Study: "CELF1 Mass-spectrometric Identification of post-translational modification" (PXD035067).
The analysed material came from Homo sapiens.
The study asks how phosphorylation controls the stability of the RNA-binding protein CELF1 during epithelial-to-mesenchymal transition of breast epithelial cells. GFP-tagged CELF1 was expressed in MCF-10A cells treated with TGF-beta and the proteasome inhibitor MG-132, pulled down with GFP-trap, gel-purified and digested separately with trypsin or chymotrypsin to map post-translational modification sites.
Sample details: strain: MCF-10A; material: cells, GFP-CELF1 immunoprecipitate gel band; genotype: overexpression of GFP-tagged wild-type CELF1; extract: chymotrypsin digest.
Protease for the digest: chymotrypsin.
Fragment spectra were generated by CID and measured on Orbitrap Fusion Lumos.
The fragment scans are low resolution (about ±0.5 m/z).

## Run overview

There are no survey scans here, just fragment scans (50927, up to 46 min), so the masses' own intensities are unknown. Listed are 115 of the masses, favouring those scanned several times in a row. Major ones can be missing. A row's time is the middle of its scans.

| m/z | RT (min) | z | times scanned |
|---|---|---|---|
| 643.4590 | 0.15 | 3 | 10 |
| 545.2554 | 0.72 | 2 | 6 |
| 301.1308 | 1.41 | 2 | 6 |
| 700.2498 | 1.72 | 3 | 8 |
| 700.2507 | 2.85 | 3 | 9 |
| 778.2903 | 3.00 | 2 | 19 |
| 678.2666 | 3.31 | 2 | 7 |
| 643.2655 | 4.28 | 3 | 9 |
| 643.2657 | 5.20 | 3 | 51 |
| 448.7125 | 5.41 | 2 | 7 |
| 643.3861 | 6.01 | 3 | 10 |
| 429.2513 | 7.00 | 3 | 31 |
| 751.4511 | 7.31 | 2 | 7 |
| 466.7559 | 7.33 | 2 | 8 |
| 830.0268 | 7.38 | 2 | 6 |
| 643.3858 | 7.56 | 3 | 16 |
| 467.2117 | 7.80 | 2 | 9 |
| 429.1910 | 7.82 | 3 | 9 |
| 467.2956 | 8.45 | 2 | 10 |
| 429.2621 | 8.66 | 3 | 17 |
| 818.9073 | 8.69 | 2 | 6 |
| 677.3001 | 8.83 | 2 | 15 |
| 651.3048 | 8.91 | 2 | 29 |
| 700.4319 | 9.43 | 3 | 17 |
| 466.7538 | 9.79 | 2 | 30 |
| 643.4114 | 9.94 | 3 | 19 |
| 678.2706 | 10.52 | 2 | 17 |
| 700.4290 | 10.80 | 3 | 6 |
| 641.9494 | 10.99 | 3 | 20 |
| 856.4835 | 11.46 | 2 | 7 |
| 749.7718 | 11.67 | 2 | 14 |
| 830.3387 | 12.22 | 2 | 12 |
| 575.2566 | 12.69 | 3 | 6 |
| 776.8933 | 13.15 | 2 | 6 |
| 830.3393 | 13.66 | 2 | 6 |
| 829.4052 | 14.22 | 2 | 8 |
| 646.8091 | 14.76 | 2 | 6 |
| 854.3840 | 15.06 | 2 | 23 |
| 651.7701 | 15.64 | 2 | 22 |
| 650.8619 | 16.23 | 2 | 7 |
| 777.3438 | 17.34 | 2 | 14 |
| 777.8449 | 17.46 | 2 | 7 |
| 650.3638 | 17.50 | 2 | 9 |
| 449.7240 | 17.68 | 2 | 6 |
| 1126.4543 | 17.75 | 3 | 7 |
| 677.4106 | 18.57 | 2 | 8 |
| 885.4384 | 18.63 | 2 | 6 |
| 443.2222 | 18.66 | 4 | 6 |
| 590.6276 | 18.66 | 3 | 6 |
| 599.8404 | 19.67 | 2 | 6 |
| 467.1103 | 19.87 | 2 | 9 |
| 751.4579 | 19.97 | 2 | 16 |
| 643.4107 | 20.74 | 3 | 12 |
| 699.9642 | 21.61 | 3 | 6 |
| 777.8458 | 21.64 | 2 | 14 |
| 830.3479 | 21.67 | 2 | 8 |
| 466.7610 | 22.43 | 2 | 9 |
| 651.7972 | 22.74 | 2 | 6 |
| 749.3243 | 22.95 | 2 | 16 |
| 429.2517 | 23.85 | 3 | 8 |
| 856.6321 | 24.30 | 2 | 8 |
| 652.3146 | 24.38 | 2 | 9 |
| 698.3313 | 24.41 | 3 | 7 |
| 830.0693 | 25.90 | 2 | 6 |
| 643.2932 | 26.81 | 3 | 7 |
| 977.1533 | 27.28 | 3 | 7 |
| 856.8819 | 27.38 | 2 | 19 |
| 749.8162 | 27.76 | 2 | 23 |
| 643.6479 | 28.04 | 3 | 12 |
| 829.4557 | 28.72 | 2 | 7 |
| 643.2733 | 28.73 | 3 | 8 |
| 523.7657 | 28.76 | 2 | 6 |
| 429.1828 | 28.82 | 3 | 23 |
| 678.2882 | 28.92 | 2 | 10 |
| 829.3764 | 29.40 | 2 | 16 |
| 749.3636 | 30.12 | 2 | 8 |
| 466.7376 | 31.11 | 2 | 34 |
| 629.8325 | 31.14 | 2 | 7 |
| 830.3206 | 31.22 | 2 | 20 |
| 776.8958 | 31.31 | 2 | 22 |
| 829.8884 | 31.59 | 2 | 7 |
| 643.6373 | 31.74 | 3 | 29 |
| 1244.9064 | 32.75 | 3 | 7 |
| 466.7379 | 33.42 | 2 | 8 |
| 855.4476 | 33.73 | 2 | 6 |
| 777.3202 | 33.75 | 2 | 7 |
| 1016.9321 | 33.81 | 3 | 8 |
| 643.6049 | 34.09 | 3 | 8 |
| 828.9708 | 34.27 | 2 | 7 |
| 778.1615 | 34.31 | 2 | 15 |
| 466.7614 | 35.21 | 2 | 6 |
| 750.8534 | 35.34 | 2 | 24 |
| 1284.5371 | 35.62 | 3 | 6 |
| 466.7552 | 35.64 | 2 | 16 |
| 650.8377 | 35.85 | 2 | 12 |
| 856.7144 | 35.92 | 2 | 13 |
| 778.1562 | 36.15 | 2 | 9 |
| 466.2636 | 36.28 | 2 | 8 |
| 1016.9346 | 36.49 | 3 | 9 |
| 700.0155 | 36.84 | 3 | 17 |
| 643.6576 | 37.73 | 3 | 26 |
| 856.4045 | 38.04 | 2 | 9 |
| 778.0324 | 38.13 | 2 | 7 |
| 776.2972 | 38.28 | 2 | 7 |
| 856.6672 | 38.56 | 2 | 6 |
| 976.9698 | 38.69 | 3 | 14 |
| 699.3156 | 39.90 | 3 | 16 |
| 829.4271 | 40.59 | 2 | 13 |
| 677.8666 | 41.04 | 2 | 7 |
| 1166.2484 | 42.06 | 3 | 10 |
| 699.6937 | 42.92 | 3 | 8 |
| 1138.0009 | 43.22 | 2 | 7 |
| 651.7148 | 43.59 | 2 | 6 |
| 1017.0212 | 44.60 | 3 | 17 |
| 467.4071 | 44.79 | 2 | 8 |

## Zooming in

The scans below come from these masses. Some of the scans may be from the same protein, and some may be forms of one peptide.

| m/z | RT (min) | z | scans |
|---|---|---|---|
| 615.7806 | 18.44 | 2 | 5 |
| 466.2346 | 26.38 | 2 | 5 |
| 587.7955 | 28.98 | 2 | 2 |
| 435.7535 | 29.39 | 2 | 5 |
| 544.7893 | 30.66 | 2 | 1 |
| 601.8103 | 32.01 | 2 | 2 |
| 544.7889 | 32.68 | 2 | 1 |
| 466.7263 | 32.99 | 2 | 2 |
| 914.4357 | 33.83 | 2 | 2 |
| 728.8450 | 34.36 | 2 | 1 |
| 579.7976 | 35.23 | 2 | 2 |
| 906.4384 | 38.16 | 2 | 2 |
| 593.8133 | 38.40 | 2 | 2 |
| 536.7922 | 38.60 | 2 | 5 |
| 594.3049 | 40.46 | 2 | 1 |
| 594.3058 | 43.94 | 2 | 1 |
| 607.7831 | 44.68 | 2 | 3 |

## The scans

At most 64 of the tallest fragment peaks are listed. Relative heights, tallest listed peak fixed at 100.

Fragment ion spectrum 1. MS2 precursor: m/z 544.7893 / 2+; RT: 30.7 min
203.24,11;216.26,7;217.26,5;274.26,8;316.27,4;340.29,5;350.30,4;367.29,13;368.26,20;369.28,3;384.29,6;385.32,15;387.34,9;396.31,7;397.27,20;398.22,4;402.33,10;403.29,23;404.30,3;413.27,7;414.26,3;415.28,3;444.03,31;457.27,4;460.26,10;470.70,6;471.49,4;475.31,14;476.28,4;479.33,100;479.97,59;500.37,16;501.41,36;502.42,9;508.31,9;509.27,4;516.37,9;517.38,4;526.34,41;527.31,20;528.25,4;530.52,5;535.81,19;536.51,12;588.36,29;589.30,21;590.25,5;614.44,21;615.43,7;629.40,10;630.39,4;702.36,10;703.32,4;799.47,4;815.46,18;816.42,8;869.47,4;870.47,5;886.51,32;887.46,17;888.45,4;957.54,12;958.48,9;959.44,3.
Possible peptides: {"AM[Oxidation]QLQNLAAL": "99%"}
From: CUGBP Elav-like family member 1 (CELF1, Q92879)
Peaks accounted for:
  203.24 y2
  274.26 y3
  387.34 y4
  501.41 y5
  629.40 y6
  870.47 y8
  460.26 b4
  588.36 b5
  702.36 b6
  815.46 b7
  886.51 b8
  957.54 b9
  869.47 b8-17
  535.81 precursor-18^2
  502.42 y5 isotope
  630.39 y6 isotope
  703.32 b6 isotope
  816.42 b7 isotope
  887.46 b8 isotope
  958.48 b9 isotope

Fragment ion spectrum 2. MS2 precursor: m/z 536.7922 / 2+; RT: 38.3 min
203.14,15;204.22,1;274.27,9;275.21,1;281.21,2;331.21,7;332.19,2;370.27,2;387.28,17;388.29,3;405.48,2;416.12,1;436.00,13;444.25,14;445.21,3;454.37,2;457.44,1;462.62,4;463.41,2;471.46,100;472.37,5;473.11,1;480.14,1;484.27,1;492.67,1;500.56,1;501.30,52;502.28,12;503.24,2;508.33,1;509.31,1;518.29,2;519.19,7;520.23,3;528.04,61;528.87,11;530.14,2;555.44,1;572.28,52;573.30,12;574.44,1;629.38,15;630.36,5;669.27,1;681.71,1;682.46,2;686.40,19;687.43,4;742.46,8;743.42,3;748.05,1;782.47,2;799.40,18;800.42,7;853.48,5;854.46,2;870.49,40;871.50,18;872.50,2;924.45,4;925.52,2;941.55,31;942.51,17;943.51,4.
Relative to scan 1, this peptide measures about 15.99 Da lighter. Recurring here: scan 1's y3, y4, y5, y6 and y8. Moved by the same mass: scan 1's b4 to 444.25, b5 to 572.28, b6 to 686.40, b7 to 799.40, b9 to 941.55.
Possible peptides: {"AMQLQNLAAL": "99%"}
From: CUGBP Elav-like family member 1 (CELF1, Q92879)
Peaks accounted for:
  274.27 y3
  387.28 y4
  501.30 y5
  629.38 y6
  742.46 y7
  870.49 y8
  331.21 b3
  444.25 b4
  572.28 b5
  686.40 b6
  799.40 b7
  941.55 b9
  370.27 y4-17
  924.45 b9-17
  203.14 b2 or y2
  528.04 precursor-18^2
  388.29 y4 isotope
  445.21 b4 isotope
  502.28 y5 isotope
  573.30 b5 isotope
  630.36 y6 isotope
  687.43 b6 isotope
  743.42 y7 isotope
  800.42 b7 isotope
  871.50 y8 isotope
  925.52 b9-17 isotope
  942.51 b9 isotope

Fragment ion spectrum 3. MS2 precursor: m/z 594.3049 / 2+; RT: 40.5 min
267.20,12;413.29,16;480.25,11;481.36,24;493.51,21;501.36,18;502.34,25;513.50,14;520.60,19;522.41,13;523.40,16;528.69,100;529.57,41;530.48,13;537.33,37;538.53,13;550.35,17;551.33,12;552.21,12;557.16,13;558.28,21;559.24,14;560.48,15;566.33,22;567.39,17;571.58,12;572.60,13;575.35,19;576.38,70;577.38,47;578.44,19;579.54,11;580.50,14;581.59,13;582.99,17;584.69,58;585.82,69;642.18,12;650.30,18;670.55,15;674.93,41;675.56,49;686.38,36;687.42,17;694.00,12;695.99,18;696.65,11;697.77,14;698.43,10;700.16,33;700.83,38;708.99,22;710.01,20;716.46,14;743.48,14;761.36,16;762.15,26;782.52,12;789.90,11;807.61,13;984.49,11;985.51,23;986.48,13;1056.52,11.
Possible peptides: {"NAMQLQN[Deamidated]LAAL": "35%", "NAMQLQ[Deamidated]NLAAL": "5%"}
From: CUGBP Elav-like family member 1 (CELF1, Q92879), if the peptide is right
Fragments explained for the leading candidate:
  502.34 y5
  743.48 y7
  558.28 b5
  686.38 b6
  985.51 b9
  1056.52 b10
  687.42 b6 isotope
  986.48 b9 isotope

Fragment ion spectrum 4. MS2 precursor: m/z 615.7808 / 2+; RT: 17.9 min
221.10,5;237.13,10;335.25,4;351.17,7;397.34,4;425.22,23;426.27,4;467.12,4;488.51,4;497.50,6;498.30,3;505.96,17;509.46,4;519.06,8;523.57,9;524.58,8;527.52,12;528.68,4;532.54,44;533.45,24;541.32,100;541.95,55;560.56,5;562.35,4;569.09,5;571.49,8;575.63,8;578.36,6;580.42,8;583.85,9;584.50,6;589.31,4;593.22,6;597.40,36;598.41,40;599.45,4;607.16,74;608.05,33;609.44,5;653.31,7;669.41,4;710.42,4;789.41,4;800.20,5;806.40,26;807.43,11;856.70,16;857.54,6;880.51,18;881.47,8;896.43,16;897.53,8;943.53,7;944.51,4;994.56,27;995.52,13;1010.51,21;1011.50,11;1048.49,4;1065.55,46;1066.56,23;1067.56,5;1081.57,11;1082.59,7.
Possible peptides: {"SSLHPMGGLNAM[Oxidation]": "55%", "SSLHPM[Oxidation]GGLNAM": "45%"}
From: CUGBP Elav-like family member 1 (CELF1, Q92879)
Fragments explained for the leading candidate:
  237.13 y2
  351.17 y3
  578.36 y6
  806.40 y8
  943.53 y9
  425.22 b4
  653.31 b6
  710.42 b7
  880.51 b9
  994.56 b10
  1065.55 b11
  789.41 y8-17
  1048.49 b11-17
  397.34 a4
  607.16 precursor-18^2
  426.27 b4 isotope
  807.43 y8 isotope
  881.47 b9 isotope
  944.51 y9 isotope
  995.52 b10 isotope
  1066.56 b11 isotope

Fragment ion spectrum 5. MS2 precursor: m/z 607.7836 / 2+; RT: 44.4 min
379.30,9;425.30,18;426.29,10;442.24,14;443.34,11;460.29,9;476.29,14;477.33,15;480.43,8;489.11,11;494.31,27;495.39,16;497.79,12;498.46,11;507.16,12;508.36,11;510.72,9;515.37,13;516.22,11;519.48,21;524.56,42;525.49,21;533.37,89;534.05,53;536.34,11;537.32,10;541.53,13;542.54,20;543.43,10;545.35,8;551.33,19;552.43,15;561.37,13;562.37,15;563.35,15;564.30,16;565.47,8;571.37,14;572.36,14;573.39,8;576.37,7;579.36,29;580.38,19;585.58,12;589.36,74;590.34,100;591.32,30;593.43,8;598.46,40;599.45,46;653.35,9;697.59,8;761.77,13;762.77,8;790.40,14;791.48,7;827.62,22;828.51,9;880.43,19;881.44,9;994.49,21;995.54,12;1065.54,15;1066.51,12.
Possible peptides: {"SSLHPMGGLNAM": "99%"}
From: CUGBP Elav-like family member 1 (CELF1, Q92879)
Peaks accounted for:
  562.37 y6
  790.40 y8
  564.30 y11^2
  425.30 b4
  653.35 b6
  880.43 b9
  994.49 b10
  1065.54 b11
  533.37 b11^2
  545.35 y6-17
  494.31 a5
  598.46 precursor-18^2
  791.48 y8 isotope
  881.44 b9 isotope
  995.54 b10 isotope
  1066.51 b11 isotope

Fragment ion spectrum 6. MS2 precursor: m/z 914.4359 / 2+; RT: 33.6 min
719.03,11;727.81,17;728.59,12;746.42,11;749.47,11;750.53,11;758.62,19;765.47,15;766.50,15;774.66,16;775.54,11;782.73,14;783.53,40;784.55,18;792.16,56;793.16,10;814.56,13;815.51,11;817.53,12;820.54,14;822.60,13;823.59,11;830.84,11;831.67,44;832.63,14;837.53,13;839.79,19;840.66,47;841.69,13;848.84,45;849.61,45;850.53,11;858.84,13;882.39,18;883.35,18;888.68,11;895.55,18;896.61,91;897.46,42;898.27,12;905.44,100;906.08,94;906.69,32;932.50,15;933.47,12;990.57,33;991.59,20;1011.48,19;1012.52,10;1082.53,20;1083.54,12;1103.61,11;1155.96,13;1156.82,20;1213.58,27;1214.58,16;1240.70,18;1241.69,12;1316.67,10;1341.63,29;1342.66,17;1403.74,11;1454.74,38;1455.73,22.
Possible peptides: {"SSLHPM[Oxidation]GGLN[Deamidated]AMQLQNL": "98%"}
From: CUGBP Elav-like family member 1 (CELF1, Q92879)
Peaks accounted for:
  746.42 y6
  817.53 y7
  932.50 y8
  1403.74 y13
  783.53 b8
  896.61 b9
  1011.48 b10
  1082.53 b11
  1213.58 b12
  1341.63 b13
  1454.74 b14
  792.16 b15^2
  765.47 b8-18
  905.44 precursor-18^2
  784.55 b8 isotope
  897.46 b9 isotope
  1012.52 b10 isotope
  1083.54 b11 isotope
  1214.58 b12 isotope
  1342.66 b13 isotope
  1455.73 b14 isotope

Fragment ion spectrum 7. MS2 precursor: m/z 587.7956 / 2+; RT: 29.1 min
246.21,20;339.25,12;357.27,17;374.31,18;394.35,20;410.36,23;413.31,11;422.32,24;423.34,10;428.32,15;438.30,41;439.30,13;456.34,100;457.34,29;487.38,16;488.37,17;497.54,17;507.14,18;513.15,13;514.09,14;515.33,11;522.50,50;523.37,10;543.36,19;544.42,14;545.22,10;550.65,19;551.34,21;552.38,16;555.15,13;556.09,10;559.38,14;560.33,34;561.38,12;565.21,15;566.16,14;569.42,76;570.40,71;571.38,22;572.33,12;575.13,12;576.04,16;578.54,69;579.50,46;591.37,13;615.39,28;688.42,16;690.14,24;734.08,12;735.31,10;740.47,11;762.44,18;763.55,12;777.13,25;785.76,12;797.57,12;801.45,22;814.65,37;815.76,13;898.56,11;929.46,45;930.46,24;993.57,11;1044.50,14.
Relative to scan 6, the neutral mass is about 653.28 Da lighter. Shifted by that mass: scan 6's b12 to 560.33 (b6 here), b13 to 688.42 (b7 here), b14 to 801.45 (b8 here).
Possible peptides: {"GGLNAM[Oxidation]QLQNL": "99%"}
From: CUGBP Elav-like family member 1 (CELF1, Q92879)
Peaks accounted for:
  246.21 y2
  374.31 y3
  487.38 y4
  615.39 y5
  762.44 y6
  413.31 b5
  560.33 b6
  688.42 b7
  801.45 b8
  929.46 b9
  357.27 y3-17
  578.54 precursor-18^2
  561.38 b6 isotope

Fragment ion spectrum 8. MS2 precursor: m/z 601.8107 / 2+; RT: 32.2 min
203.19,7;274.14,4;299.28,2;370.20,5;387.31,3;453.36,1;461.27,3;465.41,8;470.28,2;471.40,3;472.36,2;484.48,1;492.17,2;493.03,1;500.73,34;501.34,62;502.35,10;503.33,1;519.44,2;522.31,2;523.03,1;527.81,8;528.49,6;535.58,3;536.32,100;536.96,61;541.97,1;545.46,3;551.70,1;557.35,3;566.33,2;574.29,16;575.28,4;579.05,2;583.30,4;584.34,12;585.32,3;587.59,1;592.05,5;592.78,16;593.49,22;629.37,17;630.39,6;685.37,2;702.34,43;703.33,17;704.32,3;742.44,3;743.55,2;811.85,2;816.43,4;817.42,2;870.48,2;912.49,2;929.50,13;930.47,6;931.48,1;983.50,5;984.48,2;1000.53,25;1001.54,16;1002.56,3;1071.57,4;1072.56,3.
Compared with scan 1, the neutral mass is about 114.04 Da heavier. Shared peaks include scan 1's y2, y3, y4, y5, y6 and y8. Shifted by that mass: that scan's b4 to 574.29 (b5 here), b5 to 702.34 (b6 here), b6 to 816.43 (b7 here), b7 to 929.50 (b8 here), b8 to 1000.53 (b9 here).
Possible peptides: {"NAM[Oxidation]QLQNLAAL": "99%"}
From: CUGBP Elav-like family member 1 (CELF1, Q92879)
Peaks accounted for:
  203.19 y2
  274.14 y3
  387.31 y4
  501.34 y5
  629.37 y6
  742.44 y7
  870.48 y8
  461.27 b4
  574.29 b5
  702.34 b6
  816.43 b7
  929.50 b8
  1000.53 b9
  557.35 b5-17
  685.37 b6-17
  983.50 b9-17
  592.78 precursor-18^2
  502.35 y5 isotope
  575.28 b5 isotope
  630.39 y6 isotope
  703.33 b6 isotope
  817.42 b7 isotope
  930.47 b8 isotope
  984.48 b9-17 isotope
  1001.54 b9 isotope

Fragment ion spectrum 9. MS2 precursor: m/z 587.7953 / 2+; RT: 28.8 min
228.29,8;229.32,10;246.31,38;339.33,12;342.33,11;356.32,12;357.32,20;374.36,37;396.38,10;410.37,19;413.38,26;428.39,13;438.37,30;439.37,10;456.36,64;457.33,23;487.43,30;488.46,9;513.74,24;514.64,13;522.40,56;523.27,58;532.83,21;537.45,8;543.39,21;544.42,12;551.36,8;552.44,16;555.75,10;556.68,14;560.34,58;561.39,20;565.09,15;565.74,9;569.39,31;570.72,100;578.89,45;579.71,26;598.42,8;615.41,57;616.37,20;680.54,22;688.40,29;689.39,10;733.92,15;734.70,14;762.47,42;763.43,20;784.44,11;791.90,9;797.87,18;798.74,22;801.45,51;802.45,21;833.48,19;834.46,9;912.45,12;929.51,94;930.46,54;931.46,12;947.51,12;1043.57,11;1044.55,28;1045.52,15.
Same precursor as scan 7 and at about the same time. Recurring here: that scan's b7, b8, b9, y2, y3, y4, y5 and y6.
Possible peptides: {"GGLNAM[Oxidation]QLQNL": "99%"}
From: CUGBP Elav-like family member 1 (CELF1, Q92879)
Peaks accounted for:
  246.31 y2
  374.36 y3
  487.43 y4
  615.41 y5
  762.47 y6
  833.48 y7
  947.51 y8
  342.33 b4
  413.38 b5
  560.34 b6
  688.40 b7
  801.45 b8
  929.51 b9
  1043.57 b10
  356.32 y3-18
  598.42 y5-17
  543.39 b6-17
  784.44 b8-17
  912.45 b9-17
  578.89 precursor-18^2
  488.46 y4 isotope
  561.39 b6 isotope
  616.37 y5 isotope
  689.39 b7 isotope
  763.43 y6 isotope
  802.45 b8 isotope
  834.46 y7 isotope
  930.46 b9 isotope

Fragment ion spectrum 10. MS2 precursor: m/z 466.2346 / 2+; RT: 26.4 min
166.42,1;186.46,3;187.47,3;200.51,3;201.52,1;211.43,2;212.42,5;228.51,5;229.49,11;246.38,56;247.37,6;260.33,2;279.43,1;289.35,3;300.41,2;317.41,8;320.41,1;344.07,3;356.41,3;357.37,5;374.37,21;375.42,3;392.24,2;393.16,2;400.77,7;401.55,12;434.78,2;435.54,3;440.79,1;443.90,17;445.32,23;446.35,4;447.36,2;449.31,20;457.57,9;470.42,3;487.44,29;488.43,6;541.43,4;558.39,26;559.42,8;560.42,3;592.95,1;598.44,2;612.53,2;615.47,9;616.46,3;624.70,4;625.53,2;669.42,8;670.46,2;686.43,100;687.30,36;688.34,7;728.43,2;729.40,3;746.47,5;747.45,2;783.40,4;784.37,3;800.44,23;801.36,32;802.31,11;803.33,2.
Relative to scan 9, this peptide measures about 243.12 Da lighter. Shared peaks include that scan's y2, y3, y4 and y5. Shifted by that mass: that scan's b7 to 445.32 (b4 here), b8 to 558.39 (b5 here), b9 to 686.43 (b6 here), b10 to 800.44 (b7 here).
Possible peptides: {"NAMQLQNL": "99%"}
From: CUGBP Elav-like family member 1 (CELF1, Q92879)
Peaks accounted for:
  246.38 y2
  374.37 y3
  487.44 y4
  615.47 y5
  746.47 y6
  445.32 b4
  558.39 b5
  686.43 b6
  800.44 b7
  356.41 y3-18
  357.37 y3-17
  470.42 y4-17
  729.40 y6-17
  541.43 b5-17
  669.42 b6-17
  783.40 b7-17
  289.35 a3
  457.57 precursor-18^2
  375.42 y3 isotope
  446.35 b4 isotope
  488.43 y4 isotope
  559.42 b5 isotope
  616.46 y5 isotope
  670.46 b6-17 isotope
  687.30 b6 isotope
  747.45 y6 isotope

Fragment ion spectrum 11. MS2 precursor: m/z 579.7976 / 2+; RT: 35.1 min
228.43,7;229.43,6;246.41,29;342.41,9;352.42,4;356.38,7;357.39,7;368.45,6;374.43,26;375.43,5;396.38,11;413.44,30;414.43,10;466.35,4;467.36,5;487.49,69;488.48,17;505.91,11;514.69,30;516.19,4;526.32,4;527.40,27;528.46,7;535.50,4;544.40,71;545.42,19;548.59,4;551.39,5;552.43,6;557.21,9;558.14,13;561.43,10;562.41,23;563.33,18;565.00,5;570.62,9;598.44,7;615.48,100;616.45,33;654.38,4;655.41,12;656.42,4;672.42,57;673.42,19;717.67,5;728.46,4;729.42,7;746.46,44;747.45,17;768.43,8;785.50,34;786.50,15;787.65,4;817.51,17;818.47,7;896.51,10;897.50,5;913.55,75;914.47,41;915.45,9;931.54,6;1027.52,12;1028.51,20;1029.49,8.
Relative to scan 9, the neutral mass is about 16.00 Da lighter. Recurring here: scan 9's b4, b5, y2, y3, y4 and y5. Shifted by that mass: scan 9's b6 to 544.40, b7 to 672.42, b8 to 785.50, b9 to 913.55, b10 to 1027.52.
Possible peptides: {"GGLNAMQLQNL": "99%"}
From: CUGBP Elav-like family member 1 (CELF1, Q92879)
Peaks accounted for:
  246.41 y2
  374.43 y3
  487.49 y4
  615.48 y5
  746.46 y6
  817.51 y7
  931.54 y8
  342.41 b4
  413.44 b5
  544.40 b6
  672.42 b7
  785.50 b8
  913.55 b9
  1027.52 b10
  356.38 y3-18
  598.44 y5-17
  728.46 y6-18
  729.42 y6-17
  396.38 b5-17
  526.32 b6-18
  527.40 b6-17
  654.38 b7-18
  655.41 b7-17
  768.43 b8-17
  896.51 b9-17
  375.43 y3 isotope
  414.43 b5 isotope
  488.48 y4 isotope
  528.46 b6-17 isotope
  545.42 b6 isotope
  616.45 y5 isotope
  656.42 b7-17 isotope
  673.42 b7 isotope
  747.45 y6 isotope
  786.50 b8 isotope
  818.47 y7 isotope
  897.50 b9-17 isotope
  914.47 b9 isotope

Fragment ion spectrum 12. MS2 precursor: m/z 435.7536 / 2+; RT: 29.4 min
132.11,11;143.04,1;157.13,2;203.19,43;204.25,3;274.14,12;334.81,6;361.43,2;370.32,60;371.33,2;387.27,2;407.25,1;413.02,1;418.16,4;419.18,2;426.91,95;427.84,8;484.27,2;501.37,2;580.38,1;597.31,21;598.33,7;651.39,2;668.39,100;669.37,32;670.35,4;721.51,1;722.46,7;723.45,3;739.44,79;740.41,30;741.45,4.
Relative to scan 2, the neutral mass is about 202.08 Da lighter. The peaks in common include scan 2's y3 and y4. Shifted by that mass: that scan's b5 to 370.32 (b3 here), b7 to 597.31 (b5 here), b9 to 739.44 (b7 here).
Possible peptides: {"QLQNLAAL": "99%"}
From: CUGBP Elav-like family member 1 (CELF1, Q92879) (or a close relative)
Peaks accounted for:
  132.11 y1
  203.19 y2
  274.14 y3
  387.27 y4
  370.32 b3
  597.31 b5
  668.39 b6
  739.44 b7
  651.39 b6-17
  722.46 b7-17
  426.91 precursor-18^2
  371.33 b3 isotope
  598.33 b5 isotope
  669.37 b6 isotope
  723.45 b7-17 isotope
  740.41 b7 isotope

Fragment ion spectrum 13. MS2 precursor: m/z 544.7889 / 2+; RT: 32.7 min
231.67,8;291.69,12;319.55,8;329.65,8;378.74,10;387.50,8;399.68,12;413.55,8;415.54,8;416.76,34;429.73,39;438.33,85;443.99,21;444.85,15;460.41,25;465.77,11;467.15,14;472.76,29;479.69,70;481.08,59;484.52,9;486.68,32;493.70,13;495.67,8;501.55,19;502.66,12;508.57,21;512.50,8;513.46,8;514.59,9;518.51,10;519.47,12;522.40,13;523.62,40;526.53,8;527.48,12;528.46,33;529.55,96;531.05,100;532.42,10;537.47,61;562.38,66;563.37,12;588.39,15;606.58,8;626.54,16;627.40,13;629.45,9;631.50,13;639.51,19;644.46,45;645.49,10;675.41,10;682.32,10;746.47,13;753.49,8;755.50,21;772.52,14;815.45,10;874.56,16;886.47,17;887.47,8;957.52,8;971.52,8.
Same precursor as scan 1, but 2 min later. Shared peaks include that scan's b4, b5, b7, b8, b9, y4, y5 and y6.
Possible peptides: {"AM[Oxidation]QLQNLAAL": "70%"}
From: CUGBP Elav-like family member 1 (CELF1, Q92879), if the peptide is right
Peaks accounted for:
  387.50 y4
  501.55 y5
  629.45 y6
  460.41 b4
  588.39 b5
  815.45 b7
  886.47 b8
  957.52 b9
  887.47 b8 isotope

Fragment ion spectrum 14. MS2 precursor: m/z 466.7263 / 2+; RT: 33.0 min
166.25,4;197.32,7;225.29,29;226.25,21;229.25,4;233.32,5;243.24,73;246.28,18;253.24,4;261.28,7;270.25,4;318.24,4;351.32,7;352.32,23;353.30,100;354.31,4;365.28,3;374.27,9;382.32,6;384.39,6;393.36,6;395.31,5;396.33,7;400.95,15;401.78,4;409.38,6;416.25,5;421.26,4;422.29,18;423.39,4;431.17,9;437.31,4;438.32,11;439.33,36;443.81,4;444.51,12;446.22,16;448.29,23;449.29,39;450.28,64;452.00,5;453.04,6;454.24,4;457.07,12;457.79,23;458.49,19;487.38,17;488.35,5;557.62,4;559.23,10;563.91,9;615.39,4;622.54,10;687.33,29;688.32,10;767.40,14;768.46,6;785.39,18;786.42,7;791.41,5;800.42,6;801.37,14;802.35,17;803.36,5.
Against scan 10, this peptide measures about 0.98 Da heavier. Shared peaks include scan 10's y2, y3, y4 and y5.
Possible peptides: {"N[Deamidated]AMQLQNL": "85%"}
From: CUGBP Elav-like family member 1 (CELF1, Q92879)
Peaks accounted for:
  246.28 y2
  374.27 y3
  487.38 y4
  615.39 y5
  318.24 b3
  446.22 b4
  559.23 b5
  687.33 b6
  801.37 b7
  229.25 y2-17
  800.42 y7-17
  457.79 precursor-18^2
  488.35 y4 isotope
  688.32 b6 isotope

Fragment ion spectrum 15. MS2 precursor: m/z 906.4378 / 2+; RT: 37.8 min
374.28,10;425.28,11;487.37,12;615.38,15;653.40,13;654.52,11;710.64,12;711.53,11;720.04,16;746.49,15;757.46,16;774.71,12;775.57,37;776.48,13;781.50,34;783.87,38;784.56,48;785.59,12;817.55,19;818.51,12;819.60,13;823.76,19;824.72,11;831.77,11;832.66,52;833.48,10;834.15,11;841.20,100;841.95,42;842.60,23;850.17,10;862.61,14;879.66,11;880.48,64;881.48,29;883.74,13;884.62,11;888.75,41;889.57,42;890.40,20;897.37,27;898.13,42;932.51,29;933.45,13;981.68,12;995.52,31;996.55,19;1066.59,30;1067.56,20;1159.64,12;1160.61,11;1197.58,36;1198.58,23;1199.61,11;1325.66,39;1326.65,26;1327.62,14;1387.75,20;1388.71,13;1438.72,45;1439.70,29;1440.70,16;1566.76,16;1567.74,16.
Against scan 6, the neutral mass is about 16.00 Da lighter. Shared peaks include that scan's y6, y7 and y8. Moved by the same mass: that scan's b9 to 880.48, b10 to 995.52, b11 to 1066.59, b12 to 1197.58, b13 to 1325.66.
Possible peptides: {"SSLHPMGGLN[Deamidated]AMQLQNL": "99%"}
From: CUGBP Elav-like family member 1 (CELF1, Q92879)
Peaks accounted for:
  374.28 y3
  487.37 y4
  615.38 y5
  746.49 y6
  817.55 y7
  932.51 y8
  1159.64 y11
  1387.75 y13
  819.60 y15^2
  425.28 b4
  653.40 b6
  880.48 b9
  995.52 b10
  1066.59 b11
  1197.58 b12
  1325.66 b13
  1438.72 b14
  720.04 b14^2
  1566.76 b15
  783.87 b15^2
  841.20 b16^2
  897.37 precursor-18^2
  818.51 y7 isotope
  881.48 b9 isotope
  933.45 y8 isotope
  996.55 b10 isotope
  1067.56 b11 isotope
  1160.61 y11 isotope
  1198.58 b12 isotope
  1326.65 b13 isotope
  1388.71 y13 isotope
  1439.70 b14 isotope
  1567.74 b15 isotope

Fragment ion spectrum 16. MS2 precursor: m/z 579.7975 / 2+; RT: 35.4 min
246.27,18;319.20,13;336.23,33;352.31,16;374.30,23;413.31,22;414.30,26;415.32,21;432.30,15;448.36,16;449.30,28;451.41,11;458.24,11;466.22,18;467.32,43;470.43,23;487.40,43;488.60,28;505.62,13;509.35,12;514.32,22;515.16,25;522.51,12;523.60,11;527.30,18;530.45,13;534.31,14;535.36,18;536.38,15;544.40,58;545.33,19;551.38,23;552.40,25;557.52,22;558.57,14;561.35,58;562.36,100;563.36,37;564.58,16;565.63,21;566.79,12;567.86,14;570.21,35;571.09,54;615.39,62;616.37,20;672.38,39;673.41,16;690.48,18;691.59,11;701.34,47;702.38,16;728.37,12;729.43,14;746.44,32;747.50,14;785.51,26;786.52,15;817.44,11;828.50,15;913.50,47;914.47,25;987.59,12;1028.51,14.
Same precursor as scan 11 and at about the same time. Shared peaks include scan 11's b8, b9, y2, y3, y4, y5, y6 and y7.
Possible peptides: {"GGLNAMQLQNL": "99%"}
From: CUGBP Elav-like family member 1 (CELF1, Q92879)
Peaks accounted for:
  246.27 y2
  374.30 y3
  487.40 y4
  615.39 y5
  746.44 y6
  817.44 y7
  413.31 b5
  544.40 b6
  672.38 b7
  785.51 b8
  913.50 b9
  729.43 y6-17
  527.30 b6-17
  571.09 precursor-18^2
  545.33 b6 isotope
  616.37 y5 isotope
  673.41 b7 isotope
  747.50 y6 isotope
  786.52 b8 isotope

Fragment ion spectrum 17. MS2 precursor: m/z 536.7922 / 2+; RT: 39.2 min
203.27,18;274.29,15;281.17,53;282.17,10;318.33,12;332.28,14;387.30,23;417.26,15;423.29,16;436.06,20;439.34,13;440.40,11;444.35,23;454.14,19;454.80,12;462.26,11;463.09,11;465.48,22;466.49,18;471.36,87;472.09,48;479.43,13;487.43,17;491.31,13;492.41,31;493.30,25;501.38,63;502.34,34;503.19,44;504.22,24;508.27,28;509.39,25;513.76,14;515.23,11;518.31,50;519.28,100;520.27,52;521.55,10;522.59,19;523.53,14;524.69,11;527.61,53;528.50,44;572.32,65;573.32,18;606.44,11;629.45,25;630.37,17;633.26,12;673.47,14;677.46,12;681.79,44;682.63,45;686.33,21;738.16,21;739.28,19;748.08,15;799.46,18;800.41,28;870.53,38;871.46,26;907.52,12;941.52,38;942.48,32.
Same precursor as scan 2. The peaks in common include scan 2's b6, b7, b9, y3, y4, y5, y6 and y8.
Possible peptides: {"AMQLQNLAAL": "99%"}
From: CUGBP Elav-like family member 1 (CELF1, Q92879)
Peaks accounted for:
  274.29 y3
  387.30 y4
  501.38 y5
  629.45 y6
  870.53 y8
  444.35 b4
  572.32 b5
  686.33 b6
  799.46 b7
  941.52 b9
  203.27 y2 or b2
  527.61 precursor-18^2
  573.32 b5 isotope
  871.46 y8 isotope

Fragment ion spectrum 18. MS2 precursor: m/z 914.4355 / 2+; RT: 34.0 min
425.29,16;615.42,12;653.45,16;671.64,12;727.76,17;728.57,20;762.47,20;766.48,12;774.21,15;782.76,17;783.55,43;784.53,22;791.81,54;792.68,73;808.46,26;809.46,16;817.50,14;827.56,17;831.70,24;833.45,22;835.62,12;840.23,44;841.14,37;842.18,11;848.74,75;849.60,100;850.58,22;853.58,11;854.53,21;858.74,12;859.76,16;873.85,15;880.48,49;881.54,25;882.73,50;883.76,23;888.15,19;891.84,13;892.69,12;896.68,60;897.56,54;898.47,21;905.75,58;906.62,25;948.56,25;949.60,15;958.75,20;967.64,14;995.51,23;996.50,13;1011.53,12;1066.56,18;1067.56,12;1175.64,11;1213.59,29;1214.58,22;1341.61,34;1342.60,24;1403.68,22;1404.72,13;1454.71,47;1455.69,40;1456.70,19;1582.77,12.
The same precursor as scan 6 and at about the same time. A modification may sit on another residue here, which would move the fragments between the two sites. The peaks in common include that scan's b12, b13, b14, b15^2 and y13.
Possible peptides: {"SSLHPMGGLN[Deamidated]AM[Oxidation]QLQNL": "99%"}
From: CUGBP Elav-like family member 1 (CELF1, Q92879)
Peaks accounted for:
  615.42 y5
  762.47 y6
  833.45 y7
  948.56 y8
  1175.64 y11
  1403.68 y13
  827.56 y15^2
  425.29 b4
  653.45 b6
  880.48 b9
  995.51 b10
  1066.56 b11
  1213.59 b12
  1341.61 b13
  1454.71 b14
  1582.77 b15
  791.81 b15^2
  905.75 precursor-18^2
  881.54 b9 isotope
  949.60 y8 isotope
  996.50 b10 isotope
  1067.56 b11 isotope
  1214.58 b12 isotope
  1342.60 b13 isotope
  1404.72 y13 isotope
  1455.69 b14 isotope

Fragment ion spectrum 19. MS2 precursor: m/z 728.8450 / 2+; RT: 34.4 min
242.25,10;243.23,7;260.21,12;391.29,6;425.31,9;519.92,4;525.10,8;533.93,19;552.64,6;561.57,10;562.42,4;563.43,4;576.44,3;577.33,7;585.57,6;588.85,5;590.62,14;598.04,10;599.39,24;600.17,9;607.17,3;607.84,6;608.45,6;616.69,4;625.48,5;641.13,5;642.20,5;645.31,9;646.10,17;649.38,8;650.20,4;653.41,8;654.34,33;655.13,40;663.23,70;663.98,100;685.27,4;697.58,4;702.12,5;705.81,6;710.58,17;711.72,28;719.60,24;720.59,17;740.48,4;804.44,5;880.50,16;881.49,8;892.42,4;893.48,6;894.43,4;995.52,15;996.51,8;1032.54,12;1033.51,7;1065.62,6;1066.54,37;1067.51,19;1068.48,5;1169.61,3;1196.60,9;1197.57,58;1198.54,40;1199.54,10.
Against scan 15, this peptide measures about 355.19 Da lighter. The peaks in common include that scan's b4, b6, b9, b10, b11 and b12. Moved by the same mass, divided by the ion's charge: that scan's b16^2 to 663.23 (b13^2 here), y6 to 391.29 (y3 here), y8 to 577.33 (y5 here), y11 to 804.44 (y8 here), y13 to 1032.54 (y10 here).
Possible peptides: {"SSLHPMGGLN[Deamidated]AMQL": "98%"}
From: CUGBP Elav-like family member 1 (CELF1, Q92879)
Peaks accounted for:
  391.29 y3
  577.33 y5
  804.44 y8
  1032.54 y10
  425.31 b4
  653.41 b6
  880.50 b9
  995.52 b10
  1066.54 b11
  533.93 b11^2
  1197.57 b12
  599.39 b12^2
  663.23 b13^2
  242.25 y2-18
  625.48 a6
  260.21 y2 or a3
  881.49 b9 isotope
  996.51 b10 isotope
  1033.51 y10 isotope
  1067.51 b11 isotope
  1198.54 b12 isotope

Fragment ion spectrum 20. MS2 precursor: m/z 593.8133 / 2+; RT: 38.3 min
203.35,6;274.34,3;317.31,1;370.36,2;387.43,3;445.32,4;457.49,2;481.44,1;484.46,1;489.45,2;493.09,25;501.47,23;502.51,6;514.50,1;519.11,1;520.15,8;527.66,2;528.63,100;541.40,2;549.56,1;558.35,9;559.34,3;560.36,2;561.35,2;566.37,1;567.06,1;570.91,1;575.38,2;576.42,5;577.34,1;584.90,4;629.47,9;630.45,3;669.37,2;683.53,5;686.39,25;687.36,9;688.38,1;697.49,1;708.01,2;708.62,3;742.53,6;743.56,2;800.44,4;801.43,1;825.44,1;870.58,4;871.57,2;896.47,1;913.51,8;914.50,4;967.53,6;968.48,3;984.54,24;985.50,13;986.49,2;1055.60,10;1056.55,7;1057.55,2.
Against scan 8, this peptide measures about 15.99 Da lighter. The peaks in common include that scan's y2, y3, y4, y5, y6, y7 and y8. Shifted by that mass: that scan's b4 to 445.32, b5 to 558.35, b6 to 686.39, b7 to 800.44, b8 to 913.51.
Possible peptides: {"NAMQLQNLAAL": "99%"}
From: CUGBP Elav-like family member 1 (CELF1, Q92879)
Peaks accounted for:
  203.35 y2
  274.34 y3
  387.43 y4
  501.47 y5
  629.47 y6
  742.53 y7
  870.58 y8
  445.32 b4
  558.35 b5
  686.39 b6
  800.44 b7
  913.51 b8
  984.54 b9
  1055.60 b10
  967.53 b9-17
  584.90 precursor-18^2
  502.51 y5 isotope
  559.34 b5 isotope
  630.45 y6 isotope
  687.36 b6 isotope
  743.56 y7 isotope
  801.43 b7 isotope
  871.57 y8 isotope
  914.50 b8 isotope
  968.48 b9-17 isotope
  985.50 b9 isotope
  1056.55 b10 isotope

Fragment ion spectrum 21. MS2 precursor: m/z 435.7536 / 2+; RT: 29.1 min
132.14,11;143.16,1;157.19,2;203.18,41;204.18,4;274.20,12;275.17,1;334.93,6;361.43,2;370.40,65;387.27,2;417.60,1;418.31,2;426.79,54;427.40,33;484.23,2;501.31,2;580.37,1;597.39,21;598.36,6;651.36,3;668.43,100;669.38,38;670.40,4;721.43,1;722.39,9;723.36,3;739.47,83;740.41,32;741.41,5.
Same precursor as scan 12 and at about the same time. The peaks in common include that scan's b3, b5, b6, b7, y1, y2 and y3.
Possible peptides: {"QLQNLAAL": "99%"}
From: CUGBP Elav-like family member 1 (CELF1, Q92879) (or a close relative)
Peaks accounted for:
  132.14 y1
  203.18 y2
  274.20 y3
  501.31 y5
  370.40 b3
  597.39 b5
  668.43 b6
  739.47 b7
  580.37 b5-17
  651.36 b6-17
  721.43 b7-18
  722.39 b7-17
  426.79 precursor-18^2
  598.36 b5 isotope
  669.38 b6 isotope
  723.36 b7-17 isotope
  740.41 b7 isotope

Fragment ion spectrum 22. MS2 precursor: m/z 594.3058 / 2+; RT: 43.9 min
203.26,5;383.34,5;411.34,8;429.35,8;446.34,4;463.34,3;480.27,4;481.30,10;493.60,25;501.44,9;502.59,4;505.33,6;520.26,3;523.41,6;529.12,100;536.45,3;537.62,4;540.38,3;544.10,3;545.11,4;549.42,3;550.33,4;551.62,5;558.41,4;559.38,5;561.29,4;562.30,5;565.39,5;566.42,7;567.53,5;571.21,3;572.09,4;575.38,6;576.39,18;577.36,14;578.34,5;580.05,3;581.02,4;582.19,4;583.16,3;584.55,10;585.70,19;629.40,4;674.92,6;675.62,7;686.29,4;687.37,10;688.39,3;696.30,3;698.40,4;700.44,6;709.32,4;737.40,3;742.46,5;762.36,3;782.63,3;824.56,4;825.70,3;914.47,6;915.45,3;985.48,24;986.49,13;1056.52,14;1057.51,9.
Compared with scan 20, this peptide measures about 0.98 Da heavier. Recurring here: scan 20's y2, y5, y6 and y7.
Possible peptides: {"N[Deamidated]AMQLQNLAAL": "85%", "NAMQ[Deamidated]LQNLAAL": "10%"}
From: CUGBP Elav-like family member 1 (CELF1, Q92879)
Fragments explained for the leading candidate:
  203.26 y2
  501.44 y5
  629.40 y6
  742.46 y7
  446.34 b4
  559.38 b5
  687.37 b6
  914.47 b8
  985.48 b9
  1056.52 b10
  502.59 y5 isotope
  688.39 b6 isotope
  915.45 b8 isotope
  986.49 b9 isotope
  1057.51 b10 isotope

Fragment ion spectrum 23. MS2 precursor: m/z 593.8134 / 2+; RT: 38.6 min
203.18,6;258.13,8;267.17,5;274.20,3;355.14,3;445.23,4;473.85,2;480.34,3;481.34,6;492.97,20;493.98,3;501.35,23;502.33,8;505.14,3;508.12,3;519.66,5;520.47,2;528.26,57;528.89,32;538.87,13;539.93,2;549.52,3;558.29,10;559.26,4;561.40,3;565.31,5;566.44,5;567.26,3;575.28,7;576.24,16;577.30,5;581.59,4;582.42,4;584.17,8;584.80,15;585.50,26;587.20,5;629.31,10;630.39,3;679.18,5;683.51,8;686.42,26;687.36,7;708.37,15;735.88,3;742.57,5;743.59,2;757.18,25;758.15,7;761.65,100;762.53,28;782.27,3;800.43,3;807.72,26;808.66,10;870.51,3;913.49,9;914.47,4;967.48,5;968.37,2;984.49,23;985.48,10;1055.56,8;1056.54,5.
Same precursor as scan 20 and at about the same time. The peaks in common include that scan's b8, b9, y2, y3, y5, y6, y7 and y8.
Possible peptides: {"NAMQLQNLAAL": "99%"}
From: CUGBP Elav-like family member 1 (CELF1, Q92879)
Peaks accounted for:
  203.18 y2
  274.20 y3
  501.35 y5
  629.31 y6
  742.57 y7
  870.51 y8
  445.23 b4
  558.29 b5
  686.42 b6
  800.43 b7
  913.49 b8
  984.49 b9
  967.48 b9-17
  584.80 precursor-18^2
  502.33 y5 isotope
  559.26 b5 isotope
  630.39 y6 isotope
  687.36 b6 isotope
  743.59 y7 isotope
  914.47 b8 isotope
  968.37 b9-17 isotope
  985.48 b9 isotope

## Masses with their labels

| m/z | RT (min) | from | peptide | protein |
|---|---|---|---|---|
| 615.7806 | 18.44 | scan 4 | SSLHPMGGLNAM[Oxidation] (site uncertain) | CELF1 |
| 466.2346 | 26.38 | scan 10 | NAMQLQNL | CELF1 |
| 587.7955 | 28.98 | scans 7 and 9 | GGLNAM[Oxidation]QLQNL | CELF1 |
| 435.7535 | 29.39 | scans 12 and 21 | QLQNLAAL | CELF1 (or a close relative) |
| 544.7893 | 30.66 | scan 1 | AM[Oxidation]QLQNLAAL | CELF1 |
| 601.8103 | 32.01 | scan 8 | NAM[Oxidation]QLQNLAAL | CELF1 |
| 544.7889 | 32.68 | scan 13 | AM[Oxidation]QLQNLAAL (uncertain) | CELF1, if the peptide is right |
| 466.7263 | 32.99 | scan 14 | N[Deamidated]AMQLQNL | CELF1 |
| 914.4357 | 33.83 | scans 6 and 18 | SSLHPMGGLN[Deamidated]AM[Oxidation]QLQNL | CELF1 |
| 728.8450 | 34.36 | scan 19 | SSLHPMGGLN[Deamidated]AMQL | CELF1 |
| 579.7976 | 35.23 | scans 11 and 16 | GGLNAMQLQNL | CELF1 |
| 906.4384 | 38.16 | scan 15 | SSLHPMGGLN[Deamidated]AMQLQNL | CELF1 |
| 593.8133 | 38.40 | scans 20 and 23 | NAMQLQNLAAL | CELF1 |
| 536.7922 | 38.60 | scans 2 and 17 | AMQLQNLAAL | CELF1 |
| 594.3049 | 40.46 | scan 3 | NAMQLQN[Deamidated]LAAL (only a guess) | CELF1, if the peptide is right |
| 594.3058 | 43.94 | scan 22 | N[Deamidated]AMQLQNLAAL (site uncertain) | CELF1 |
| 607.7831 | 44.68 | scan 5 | SSLHPMGGLNAM | CELF1 |

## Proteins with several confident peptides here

- Scans 1, 2, 4, 5, 6, 7, 8, 9, 10, 11, 12, 14, 15, 16, 17, 18, 19, 20, 21, 22 and 23: 8 peptides of CUGBP Elav-like family member 1 (CELF1, Q92879). These scans cover residues 248-267 of its 486 residues. 1 of the peptides could also come from a close relative. Scans 3 and 13 may belong here too.